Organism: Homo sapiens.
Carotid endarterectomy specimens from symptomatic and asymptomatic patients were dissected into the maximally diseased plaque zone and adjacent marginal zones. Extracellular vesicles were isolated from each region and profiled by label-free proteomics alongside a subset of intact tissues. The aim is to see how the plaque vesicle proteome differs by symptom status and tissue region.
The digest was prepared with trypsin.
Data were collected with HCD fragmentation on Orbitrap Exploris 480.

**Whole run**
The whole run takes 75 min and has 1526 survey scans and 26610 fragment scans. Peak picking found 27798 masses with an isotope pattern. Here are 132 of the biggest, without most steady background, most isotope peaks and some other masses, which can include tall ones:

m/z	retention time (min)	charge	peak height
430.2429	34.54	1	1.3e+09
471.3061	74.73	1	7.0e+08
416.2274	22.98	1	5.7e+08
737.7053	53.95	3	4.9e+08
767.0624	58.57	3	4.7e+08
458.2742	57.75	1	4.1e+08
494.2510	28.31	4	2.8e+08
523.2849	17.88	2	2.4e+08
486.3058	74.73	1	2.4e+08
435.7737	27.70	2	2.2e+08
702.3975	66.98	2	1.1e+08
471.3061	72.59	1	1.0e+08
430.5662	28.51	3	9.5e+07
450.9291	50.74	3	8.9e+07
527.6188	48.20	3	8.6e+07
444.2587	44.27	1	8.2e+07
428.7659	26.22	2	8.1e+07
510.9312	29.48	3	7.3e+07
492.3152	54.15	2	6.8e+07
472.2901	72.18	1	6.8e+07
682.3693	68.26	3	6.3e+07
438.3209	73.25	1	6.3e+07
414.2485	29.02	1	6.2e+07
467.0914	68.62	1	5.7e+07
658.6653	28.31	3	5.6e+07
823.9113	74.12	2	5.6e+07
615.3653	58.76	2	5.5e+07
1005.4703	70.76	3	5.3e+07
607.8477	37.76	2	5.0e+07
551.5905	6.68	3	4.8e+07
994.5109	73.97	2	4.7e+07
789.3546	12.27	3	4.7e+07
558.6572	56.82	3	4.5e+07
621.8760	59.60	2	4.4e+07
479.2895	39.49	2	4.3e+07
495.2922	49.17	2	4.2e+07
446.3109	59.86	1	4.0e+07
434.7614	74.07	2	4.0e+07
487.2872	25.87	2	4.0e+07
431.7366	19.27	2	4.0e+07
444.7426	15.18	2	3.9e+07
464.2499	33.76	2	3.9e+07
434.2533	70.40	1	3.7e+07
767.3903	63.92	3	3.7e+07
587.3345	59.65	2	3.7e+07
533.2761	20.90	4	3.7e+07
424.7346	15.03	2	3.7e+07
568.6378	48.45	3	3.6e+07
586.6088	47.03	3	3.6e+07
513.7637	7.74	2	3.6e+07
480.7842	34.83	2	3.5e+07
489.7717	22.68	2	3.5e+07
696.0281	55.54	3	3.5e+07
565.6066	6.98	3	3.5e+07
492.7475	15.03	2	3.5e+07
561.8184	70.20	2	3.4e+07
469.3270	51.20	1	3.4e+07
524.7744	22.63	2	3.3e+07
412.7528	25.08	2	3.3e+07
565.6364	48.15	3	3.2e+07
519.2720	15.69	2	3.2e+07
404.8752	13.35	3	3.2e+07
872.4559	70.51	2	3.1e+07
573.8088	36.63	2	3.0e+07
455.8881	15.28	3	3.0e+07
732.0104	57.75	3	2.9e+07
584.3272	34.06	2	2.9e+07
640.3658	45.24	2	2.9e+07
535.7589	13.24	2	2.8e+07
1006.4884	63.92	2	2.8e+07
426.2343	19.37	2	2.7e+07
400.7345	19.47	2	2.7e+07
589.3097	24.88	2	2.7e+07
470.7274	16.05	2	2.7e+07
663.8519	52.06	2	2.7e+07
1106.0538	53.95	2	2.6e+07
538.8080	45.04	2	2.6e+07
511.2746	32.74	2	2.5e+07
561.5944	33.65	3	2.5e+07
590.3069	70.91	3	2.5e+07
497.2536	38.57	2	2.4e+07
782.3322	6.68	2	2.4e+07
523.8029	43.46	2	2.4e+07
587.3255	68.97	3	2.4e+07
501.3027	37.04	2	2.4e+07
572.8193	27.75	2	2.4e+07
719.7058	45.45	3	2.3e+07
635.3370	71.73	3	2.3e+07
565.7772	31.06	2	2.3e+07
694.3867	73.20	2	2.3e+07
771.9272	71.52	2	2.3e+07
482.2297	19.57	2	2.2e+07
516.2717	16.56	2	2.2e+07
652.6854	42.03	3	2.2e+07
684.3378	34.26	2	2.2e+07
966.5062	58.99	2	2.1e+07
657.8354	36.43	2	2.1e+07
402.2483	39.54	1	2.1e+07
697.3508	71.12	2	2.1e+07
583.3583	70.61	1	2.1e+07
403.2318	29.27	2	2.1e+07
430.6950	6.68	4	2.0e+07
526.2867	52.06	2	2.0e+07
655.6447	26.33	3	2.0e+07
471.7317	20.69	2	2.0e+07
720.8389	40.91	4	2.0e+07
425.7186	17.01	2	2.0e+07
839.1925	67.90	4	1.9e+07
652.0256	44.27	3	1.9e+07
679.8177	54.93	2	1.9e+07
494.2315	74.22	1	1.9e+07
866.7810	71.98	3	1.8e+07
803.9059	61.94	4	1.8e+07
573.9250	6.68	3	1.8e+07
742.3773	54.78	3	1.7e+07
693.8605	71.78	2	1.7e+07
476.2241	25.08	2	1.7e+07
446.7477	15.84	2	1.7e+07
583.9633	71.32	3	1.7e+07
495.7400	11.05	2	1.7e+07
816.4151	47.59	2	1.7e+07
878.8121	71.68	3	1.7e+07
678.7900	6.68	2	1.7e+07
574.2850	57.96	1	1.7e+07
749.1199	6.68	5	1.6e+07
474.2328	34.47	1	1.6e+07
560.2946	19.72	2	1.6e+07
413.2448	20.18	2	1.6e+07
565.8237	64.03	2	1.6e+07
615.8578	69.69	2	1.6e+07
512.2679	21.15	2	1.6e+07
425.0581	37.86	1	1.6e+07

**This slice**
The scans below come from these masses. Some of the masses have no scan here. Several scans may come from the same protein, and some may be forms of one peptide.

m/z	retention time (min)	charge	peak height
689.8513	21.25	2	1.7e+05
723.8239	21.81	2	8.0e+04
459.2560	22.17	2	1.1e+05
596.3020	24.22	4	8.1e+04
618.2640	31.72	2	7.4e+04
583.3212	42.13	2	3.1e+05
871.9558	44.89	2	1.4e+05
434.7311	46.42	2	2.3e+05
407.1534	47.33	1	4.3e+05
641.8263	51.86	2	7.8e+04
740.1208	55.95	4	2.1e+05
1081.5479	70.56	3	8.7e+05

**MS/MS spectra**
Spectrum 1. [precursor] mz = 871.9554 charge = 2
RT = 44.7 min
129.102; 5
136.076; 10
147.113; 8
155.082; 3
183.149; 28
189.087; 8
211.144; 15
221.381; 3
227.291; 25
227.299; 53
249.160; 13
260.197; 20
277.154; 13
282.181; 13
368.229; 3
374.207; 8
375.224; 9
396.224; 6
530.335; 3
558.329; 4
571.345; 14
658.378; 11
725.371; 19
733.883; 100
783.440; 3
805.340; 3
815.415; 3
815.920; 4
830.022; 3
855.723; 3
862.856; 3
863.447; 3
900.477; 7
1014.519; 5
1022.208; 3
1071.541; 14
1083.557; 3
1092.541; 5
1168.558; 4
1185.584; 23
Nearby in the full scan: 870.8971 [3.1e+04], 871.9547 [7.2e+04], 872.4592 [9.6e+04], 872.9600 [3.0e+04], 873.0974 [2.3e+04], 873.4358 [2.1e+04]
Labelled peaks: y1 147.11; y2 260.20; y3 375.22; y5 571.35; y6 658.38; y8 900.48; y9 1014.52; y10 1071.54; y11 1185.58; y14^2 733.88; y15^2 815.42; b2 277.15; b3 374.21; b5 558.33; y1-H2O 129.10; y11-NH3 1168.56; y14-NH3^2 725.37; a2 249.16; a5 530.34; parent-NH3^2 863.45; internal PI-CO 183.15; internal PI 211.14; internal PIA 282.18; internal PIAN 396.22; imm Y 136.08; y15^2 iso1 815.92
Sequence: LYPIANGNNQSPVDIK [99%]
Protein: Carbonic anhydrase 1 (CA1, P00915)

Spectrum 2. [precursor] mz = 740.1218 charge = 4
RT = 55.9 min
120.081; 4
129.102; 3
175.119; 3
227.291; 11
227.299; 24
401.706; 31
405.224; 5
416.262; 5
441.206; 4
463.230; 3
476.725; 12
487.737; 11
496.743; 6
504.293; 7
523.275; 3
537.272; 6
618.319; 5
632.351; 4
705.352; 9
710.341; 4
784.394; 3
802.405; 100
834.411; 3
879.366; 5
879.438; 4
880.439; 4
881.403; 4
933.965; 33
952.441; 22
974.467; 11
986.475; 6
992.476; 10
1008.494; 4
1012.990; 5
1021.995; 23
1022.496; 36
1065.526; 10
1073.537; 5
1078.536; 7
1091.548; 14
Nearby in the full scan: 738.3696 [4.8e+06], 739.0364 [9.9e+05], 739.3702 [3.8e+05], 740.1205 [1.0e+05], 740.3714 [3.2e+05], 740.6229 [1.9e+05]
Labelled peaks: y1 175.12; y3 416.26; y5 618.32; y6 705.35; y7 802.41; y7^2 401.71; y17^2 933.97; b4 405.22; b5 504.29; b6 632.35; b8 834.41; b10 992.48; b10^2 496.74; b11 1091.55; b19^2 986.48; b20^2 1022.00; b21^2 1078.54; y7-H2O 784.39; b10-H2O 974.47; b10-H2O^2 487.74; b11-H2O 1073.54; b11-H2O^2 537.27; b20-H2O^2 1012.99; internal PFWAHA 710.34; imm F 120.08; b20^2 iso1 1022.50
Sequence: GPHLVQSDGTVPFWAHAGNAIPSSDQIR [90%]
Protein: Protein ERGIC-53 (LMAN1, P49257)

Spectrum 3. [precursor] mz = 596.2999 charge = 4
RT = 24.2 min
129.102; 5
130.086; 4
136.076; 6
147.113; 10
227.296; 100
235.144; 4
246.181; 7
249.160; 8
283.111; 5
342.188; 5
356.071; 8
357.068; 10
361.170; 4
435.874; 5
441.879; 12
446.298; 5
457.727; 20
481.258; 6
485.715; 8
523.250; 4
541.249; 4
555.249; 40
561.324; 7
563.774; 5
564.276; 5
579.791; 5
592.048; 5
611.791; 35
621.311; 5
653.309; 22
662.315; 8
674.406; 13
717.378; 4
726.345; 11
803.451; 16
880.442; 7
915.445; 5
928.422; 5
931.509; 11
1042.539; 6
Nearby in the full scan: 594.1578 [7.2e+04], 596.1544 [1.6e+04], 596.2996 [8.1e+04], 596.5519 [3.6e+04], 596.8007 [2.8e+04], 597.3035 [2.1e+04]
Labelled peaks: y1 147.11; y2 246.18; y4 446.30; y5 561.32; y6 674.41; y7 803.45; y8 931.51; b4 342.19; b11^2 555.25; b12^2 611.79; b13^2 662.32; b13^3 441.88; b14^2 726.35; y1-H2O 129.10; y1-NH3 130.09; y9-NH3 1042.54; b13-H2O^2 653.31; parent-NH3^4 592.05
Sequence: RGAGM[Dioxidation]PGQHGQITQQELDTVVK [80%]
Protein: Protein ERGIC-53 (LMAN1, P49257), if the peptide is right

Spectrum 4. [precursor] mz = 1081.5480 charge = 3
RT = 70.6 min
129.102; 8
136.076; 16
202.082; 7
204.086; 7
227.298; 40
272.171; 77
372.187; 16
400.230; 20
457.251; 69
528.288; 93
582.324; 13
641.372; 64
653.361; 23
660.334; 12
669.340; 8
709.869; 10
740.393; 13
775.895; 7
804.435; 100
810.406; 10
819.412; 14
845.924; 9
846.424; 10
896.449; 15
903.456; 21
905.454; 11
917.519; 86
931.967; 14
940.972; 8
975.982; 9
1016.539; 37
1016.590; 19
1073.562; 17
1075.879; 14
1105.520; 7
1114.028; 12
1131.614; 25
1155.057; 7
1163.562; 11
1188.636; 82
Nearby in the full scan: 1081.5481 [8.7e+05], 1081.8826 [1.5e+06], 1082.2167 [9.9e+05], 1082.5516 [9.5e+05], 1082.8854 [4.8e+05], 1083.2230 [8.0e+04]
Labelled peaks: y2 272.17; y3 400.23; y4 457.25; y5 528.29; y6 641.37; y7 804.44; y8 917.52; y9 1016.59; y10 1131.61; y11 1188.64; b3 372.19; b5 582.32; b6 653.36; b7 740.39; b8 903.46; b9 1016.54; b10 1073.56; b12^2 669.34; b14^2 775.90; b15^2 819.41; b17^2 905.45; b18^2 940.97; b22^2 1114.03; b23^2 1163.56; b12-H2O^2 660.33; b13-H2O^2 709.87; b15-H2O^2 810.41; b16-H2O^2 845.92; b16-NH3^2 846.42; b17-H2O^2 896.45; b18-H2O^2 931.97; b19-NH3^2 975.98; b22-NH3^2 1105.52; b23-NH3^2 1155.06; parent-NH3^3 1075.88; internal NS 202.08; imm Y 136.08
Sequence: KNEPLASYLGYTVNSATASSGDVLYIAGQPR [99%]
Protein: Integrin alpha-1 (ITGA1, P56199)

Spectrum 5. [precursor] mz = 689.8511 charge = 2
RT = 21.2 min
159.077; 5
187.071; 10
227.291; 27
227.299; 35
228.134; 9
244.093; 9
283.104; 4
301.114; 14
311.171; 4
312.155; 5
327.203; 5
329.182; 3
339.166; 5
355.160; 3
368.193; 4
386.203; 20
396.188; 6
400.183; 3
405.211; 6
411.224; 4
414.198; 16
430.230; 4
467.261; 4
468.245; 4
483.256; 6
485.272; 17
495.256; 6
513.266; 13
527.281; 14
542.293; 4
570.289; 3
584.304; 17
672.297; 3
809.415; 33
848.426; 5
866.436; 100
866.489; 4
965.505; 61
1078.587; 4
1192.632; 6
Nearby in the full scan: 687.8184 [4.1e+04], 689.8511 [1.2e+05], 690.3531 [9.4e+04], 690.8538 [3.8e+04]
Labelled peaks: y4 430.23; y5 527.28; y6 584.30; y8 809.42; y8^2 405.21; y9 866.44; y10 965.51; y10^2 483.26; y11 1078.59; y13 1192.63; b2 187.07; b3 244.09; b4 301.11; b5 414.20; b6 513.27; b7 570.29; b4-H2O 283.10; b5-H2O 396.19; b6-H2O 495.26; a2 159.08; a5 386.20; a6 485.27; a7 542.29; internal GGI 228.13; internal GGIV 327.20
Sequence: GEGGIVGPQGPP[Oxidation]GP[Oxidation]K [70%]
Protein: Collagen alpha-1(VIII) chain (COL8A1, P27658), if the peptide is right

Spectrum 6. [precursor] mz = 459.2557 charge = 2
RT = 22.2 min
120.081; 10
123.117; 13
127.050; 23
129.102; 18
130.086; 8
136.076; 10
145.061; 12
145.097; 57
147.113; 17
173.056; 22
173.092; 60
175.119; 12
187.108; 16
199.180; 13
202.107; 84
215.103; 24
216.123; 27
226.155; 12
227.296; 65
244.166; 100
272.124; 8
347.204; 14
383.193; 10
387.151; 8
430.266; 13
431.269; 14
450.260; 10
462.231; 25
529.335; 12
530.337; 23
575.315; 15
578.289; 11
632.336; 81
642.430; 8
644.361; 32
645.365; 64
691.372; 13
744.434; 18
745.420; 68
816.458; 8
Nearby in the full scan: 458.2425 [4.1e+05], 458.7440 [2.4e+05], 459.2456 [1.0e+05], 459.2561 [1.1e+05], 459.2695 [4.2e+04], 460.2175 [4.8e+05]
Labelled peaks: y1 175.12; y3 347.20; y4 462.23; y5 575.32; y6 632.34; y7 745.42; y8 816.46; b2 173.09; a2 145.10
Sequence: TALGIDTAR [99%]
Protein: Integrin alpha-1 (ITGA1, P56199)

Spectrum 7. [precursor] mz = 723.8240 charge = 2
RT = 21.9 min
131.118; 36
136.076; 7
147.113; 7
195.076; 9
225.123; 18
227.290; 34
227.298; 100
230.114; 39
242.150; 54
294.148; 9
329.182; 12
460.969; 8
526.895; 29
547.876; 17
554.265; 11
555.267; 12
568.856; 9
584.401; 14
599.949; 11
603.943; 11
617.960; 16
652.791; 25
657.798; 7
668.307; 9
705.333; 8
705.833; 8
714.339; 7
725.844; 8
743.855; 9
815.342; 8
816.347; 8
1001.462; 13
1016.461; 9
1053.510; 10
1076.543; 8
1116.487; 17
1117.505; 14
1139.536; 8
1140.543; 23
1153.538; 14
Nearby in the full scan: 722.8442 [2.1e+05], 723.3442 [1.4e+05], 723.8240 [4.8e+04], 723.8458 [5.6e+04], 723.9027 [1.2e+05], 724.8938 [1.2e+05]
Labelled peaks: y1 147.11; y2 294.15; y8 1001.46; y9 1116.49; b2 230.11; y10-CH4SO 1153.54; imm Y 136.08
Sequence: TQTDYENSLTM[Oxidation]K [90%]
Protein: Anoctamin-6 (ANO6, Q4KMQ2)
Probably co-isolated: LQSTTVM[Oxidation]NPYM[Oxidation]K/2 at m/z 722.84, with b2 242.15; b3 329.18; y4 554.27; y5 668.31; y6 815.34

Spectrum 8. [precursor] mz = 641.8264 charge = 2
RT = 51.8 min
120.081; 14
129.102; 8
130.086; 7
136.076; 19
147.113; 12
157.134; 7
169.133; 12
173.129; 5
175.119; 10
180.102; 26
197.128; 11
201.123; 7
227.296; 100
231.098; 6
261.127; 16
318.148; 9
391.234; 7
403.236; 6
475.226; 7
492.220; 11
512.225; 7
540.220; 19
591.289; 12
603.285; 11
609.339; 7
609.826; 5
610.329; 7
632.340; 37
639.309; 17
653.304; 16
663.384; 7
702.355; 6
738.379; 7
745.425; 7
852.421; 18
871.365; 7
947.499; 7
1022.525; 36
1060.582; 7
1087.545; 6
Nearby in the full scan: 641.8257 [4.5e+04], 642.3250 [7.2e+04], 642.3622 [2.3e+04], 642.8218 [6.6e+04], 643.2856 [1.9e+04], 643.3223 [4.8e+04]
Labelled peaks: y1 175.12; y5 639.31; y6 738.38; y7 852.42; y9 1022.53; b2 261.13; b3 318.15; y8-H2O 947.50; b2-CH4SO 197.13; parent-CH4SO^2 609.83; imm F 120.08; parent-CH4SO^2 iso1 610.33
Sequence: LM[Oxidation]GINVTDFTR [99%]
Protein: Myosin-11 (MYH11, P35749)

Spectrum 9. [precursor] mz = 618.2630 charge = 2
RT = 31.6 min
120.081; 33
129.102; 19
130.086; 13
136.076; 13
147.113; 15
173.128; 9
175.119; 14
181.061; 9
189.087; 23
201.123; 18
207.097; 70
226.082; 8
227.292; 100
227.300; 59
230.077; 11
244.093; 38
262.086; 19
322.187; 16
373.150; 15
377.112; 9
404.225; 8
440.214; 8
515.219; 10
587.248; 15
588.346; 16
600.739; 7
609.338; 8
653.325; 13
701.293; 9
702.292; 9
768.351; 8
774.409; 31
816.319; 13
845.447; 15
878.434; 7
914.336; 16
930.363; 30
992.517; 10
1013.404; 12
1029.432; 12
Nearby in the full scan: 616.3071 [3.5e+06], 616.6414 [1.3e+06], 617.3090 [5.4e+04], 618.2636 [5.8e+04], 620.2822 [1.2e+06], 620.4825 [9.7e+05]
Labelled peaks: y2 207.10; b2 262.09; b3 377.11; b5 587.25; b6 701.29; b7 816.32; b8 930.36; b9 1029.43; y2-H2O 189.09; internal DPLN 440.21; internal PLNDNV 653.33
Sequence: NM[Oxidation]DPLNDNVTS [99%]
Protein: Myosin-11 (MYH11, P35749)

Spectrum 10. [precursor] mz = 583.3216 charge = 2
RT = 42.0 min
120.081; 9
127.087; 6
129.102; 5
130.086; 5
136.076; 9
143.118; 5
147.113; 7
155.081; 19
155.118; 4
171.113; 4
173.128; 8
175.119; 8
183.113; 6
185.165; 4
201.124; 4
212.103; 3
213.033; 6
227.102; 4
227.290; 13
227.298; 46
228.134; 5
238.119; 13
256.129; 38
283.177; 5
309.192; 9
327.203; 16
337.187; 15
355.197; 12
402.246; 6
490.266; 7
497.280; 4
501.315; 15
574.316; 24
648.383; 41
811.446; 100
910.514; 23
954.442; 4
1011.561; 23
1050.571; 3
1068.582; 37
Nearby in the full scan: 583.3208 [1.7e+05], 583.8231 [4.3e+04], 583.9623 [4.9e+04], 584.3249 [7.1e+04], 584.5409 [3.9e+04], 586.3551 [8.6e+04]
Labelled peaks: y1 175.12; y3 402.25; y4 501.32; y5 648.38; y6 811.45; y7 910.51; y8 1011.56; y9 1068.58; b2 155.08; b3 256.13; b4 355.20; y8-H2O^2 497.28; y9-H2O 1050.57; b3-H2O 238.12; b4-H2O 337.19; a2 127.09; a3 228.13; a4 327.20; parent-H2O^2 574.32; internal TV-CO 173.13; internal TV-H2O 183.11; internal TV 201.12; imm F 120.08; imm Y 136.08
Sequence: PGTVYFVQVR [99%]
Protein: Cytokine receptor-like factor 1 (CRLF1, O75462)

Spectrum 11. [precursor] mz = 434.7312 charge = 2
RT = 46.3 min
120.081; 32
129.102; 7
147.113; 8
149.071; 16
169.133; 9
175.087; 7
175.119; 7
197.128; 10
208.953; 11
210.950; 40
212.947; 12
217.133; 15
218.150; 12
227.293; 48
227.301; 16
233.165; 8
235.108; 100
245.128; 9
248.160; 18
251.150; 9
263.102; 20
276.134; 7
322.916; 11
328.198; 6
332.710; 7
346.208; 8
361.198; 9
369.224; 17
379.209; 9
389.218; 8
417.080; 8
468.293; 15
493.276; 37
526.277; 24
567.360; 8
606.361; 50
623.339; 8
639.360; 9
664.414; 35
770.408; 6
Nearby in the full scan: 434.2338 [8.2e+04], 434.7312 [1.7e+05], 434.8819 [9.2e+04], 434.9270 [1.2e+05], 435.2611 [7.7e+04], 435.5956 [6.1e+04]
Labelled peaks: y1 147.11; y2 218.15; y3 346.21; y4 493.28; y5 606.36; b2 263.10; y1-H2O 129.10; y3-H2O 328.20; a2 235.11; internal LFQ 389.22; imm F 120.08
Sequence: DFLFQAK [99%]
Protein: Cytokine receptor-like factor 1 (CRLF1, O75462)
Probably co-isolated: HLQFIPVVPPR/3 at m/z 434.93, with y1 175.12; b2 251.15; y3 369.22; b3 379.21; y4 468.29; b4 526.28; y5 567.36; b5 639.36; y6 664.41

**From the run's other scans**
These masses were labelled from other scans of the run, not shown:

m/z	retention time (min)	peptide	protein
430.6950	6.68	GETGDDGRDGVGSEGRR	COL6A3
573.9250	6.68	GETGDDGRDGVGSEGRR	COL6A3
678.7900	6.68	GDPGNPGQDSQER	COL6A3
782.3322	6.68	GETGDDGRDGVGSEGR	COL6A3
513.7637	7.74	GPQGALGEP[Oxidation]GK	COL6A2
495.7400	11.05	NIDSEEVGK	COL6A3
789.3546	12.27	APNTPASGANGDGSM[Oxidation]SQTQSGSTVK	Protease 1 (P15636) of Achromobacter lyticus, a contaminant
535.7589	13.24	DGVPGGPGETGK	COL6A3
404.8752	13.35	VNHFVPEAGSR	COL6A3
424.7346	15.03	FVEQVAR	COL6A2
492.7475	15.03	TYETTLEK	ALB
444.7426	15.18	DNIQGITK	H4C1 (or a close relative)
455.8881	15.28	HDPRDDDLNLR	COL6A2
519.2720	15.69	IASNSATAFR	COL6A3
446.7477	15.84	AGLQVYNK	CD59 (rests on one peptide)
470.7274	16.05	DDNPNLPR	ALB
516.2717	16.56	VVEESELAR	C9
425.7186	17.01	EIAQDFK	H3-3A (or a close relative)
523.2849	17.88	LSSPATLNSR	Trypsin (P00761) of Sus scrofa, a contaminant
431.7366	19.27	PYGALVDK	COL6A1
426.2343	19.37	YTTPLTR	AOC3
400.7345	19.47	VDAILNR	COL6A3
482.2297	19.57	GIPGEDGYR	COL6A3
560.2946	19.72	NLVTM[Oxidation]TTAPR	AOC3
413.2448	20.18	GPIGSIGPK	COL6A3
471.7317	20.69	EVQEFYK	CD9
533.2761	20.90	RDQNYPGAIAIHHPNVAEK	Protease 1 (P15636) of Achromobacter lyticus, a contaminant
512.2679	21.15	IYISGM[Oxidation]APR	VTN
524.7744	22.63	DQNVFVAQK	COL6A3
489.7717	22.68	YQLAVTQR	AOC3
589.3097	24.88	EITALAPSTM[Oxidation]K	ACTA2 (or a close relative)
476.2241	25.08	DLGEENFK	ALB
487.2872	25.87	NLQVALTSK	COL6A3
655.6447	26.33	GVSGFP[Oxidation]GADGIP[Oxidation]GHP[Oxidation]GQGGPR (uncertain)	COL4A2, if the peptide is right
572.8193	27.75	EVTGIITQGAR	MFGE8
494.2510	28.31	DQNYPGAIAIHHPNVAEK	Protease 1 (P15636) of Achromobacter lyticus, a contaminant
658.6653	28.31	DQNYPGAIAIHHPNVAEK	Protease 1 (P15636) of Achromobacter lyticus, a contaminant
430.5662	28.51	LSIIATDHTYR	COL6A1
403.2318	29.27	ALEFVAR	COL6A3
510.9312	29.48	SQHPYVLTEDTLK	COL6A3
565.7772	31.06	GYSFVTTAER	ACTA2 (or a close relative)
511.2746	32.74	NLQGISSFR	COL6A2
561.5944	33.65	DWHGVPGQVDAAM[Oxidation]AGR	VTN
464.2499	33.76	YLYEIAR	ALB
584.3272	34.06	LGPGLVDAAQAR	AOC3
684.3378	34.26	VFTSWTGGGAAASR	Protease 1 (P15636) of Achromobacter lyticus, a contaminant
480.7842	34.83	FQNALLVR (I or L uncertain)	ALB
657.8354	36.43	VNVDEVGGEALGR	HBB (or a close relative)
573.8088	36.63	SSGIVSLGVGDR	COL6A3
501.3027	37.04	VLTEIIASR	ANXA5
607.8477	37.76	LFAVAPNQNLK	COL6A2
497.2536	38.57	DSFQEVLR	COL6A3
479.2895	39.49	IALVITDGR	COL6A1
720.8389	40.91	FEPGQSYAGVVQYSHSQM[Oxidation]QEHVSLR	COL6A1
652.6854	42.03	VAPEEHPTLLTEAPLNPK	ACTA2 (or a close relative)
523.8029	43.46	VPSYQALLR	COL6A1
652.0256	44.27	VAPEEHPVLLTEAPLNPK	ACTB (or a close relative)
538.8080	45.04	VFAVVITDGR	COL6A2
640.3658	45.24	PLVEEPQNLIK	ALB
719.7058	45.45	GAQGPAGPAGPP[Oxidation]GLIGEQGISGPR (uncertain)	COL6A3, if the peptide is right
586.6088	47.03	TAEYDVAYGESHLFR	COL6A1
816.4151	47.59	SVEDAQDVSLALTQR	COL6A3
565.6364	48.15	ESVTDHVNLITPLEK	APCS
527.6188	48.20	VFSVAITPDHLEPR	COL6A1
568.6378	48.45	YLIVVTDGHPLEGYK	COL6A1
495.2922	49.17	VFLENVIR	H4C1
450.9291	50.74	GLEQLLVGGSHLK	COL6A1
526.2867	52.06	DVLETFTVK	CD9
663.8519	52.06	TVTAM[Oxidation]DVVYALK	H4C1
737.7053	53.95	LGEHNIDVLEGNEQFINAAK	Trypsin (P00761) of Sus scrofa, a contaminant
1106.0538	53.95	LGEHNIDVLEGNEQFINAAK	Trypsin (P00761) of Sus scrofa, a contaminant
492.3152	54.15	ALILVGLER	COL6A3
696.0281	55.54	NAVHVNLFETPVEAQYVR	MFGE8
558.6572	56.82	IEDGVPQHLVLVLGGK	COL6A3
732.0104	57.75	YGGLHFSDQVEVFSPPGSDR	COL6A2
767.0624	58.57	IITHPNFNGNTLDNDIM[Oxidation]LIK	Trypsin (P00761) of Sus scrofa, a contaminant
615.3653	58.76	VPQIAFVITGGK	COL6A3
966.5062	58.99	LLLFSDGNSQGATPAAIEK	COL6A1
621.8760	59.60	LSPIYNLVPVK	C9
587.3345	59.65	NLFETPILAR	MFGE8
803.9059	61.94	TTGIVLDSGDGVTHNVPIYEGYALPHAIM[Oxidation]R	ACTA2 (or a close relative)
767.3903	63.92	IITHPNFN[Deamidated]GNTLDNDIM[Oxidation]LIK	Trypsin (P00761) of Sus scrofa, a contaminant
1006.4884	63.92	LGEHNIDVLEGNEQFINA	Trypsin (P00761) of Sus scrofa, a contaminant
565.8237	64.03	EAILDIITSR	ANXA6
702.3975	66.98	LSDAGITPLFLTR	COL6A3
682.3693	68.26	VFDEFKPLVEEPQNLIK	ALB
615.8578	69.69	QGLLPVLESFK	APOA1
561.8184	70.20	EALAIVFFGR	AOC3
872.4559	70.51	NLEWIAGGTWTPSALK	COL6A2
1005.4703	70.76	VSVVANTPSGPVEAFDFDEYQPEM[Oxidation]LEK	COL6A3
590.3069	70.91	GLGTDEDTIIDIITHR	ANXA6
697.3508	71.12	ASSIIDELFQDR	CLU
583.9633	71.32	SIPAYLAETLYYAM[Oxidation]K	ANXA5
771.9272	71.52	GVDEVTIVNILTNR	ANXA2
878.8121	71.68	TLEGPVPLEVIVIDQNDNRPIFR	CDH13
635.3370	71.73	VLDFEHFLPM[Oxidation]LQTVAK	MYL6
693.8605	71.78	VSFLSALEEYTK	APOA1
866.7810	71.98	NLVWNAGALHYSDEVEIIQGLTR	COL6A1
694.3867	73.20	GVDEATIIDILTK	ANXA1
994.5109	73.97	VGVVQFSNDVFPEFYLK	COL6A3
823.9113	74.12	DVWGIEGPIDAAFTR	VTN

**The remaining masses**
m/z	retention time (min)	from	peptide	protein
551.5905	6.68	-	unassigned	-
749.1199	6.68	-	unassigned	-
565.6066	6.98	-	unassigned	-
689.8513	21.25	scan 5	GEGGIVGPQGPP[Oxidation]GP[Oxidation]K (uncertain)	COL8A1, if the peptide is right
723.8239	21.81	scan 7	TQTDYENSLTM[Oxidation]K	ANO6
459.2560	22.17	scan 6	TALGIDTAR	ITGA1
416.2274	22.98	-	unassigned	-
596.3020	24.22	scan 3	RGAGM[Dioxidation]PGQHGQITQQELDTVVK (uncertain)	LMAN1, if the peptide is right
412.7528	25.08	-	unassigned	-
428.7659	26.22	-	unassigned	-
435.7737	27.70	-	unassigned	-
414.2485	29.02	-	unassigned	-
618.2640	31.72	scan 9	NM[Oxidation]DPLNDNVTS	MYH11
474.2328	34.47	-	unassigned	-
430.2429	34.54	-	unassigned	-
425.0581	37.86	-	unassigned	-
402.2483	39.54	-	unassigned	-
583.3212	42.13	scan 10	PGTVYFVQVR	CRLF1
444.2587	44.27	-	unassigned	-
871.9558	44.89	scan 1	LYPIANGNNQSPVDIK	CA1
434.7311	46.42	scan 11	DFLFQAK	CRLF1
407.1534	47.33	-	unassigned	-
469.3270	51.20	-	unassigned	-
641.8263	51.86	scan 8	LM[Oxidation]GINVTDFTR	MYH11
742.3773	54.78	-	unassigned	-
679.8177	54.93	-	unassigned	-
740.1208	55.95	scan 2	GPHLVQSDGTVPFWAHAGNAIPSSDQIR	LMAN1
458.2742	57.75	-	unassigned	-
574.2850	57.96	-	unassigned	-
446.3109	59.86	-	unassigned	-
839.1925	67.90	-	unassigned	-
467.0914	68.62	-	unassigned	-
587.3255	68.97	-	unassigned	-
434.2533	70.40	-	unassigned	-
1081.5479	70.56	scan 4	KNEPLASYLGYTVNSATASSGDVLYIAGQPR	ITGA1
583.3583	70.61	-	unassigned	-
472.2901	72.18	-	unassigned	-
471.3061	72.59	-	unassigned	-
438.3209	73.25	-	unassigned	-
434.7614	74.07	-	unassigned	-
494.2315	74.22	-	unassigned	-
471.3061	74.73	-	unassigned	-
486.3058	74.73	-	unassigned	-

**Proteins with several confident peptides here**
- Scans 4 and 6: 2 peptides of Integrin alpha-1 (ITGA1, P56199). These scans cover residues 250-258 and 428-458 of its 1179 residues.
- Scans 8 and 9: 2 peptides of Myosin-11 (MYH11, P35749). These scans cover residues 384-394 and 595-605 of its 1972 residues.
- Scans 10 and 11: 2 peptides of Cytokine receptor-like factor 1 (CRLF1, O75462). These scans cover residues 265-271 and 303-312 of its 422 residues.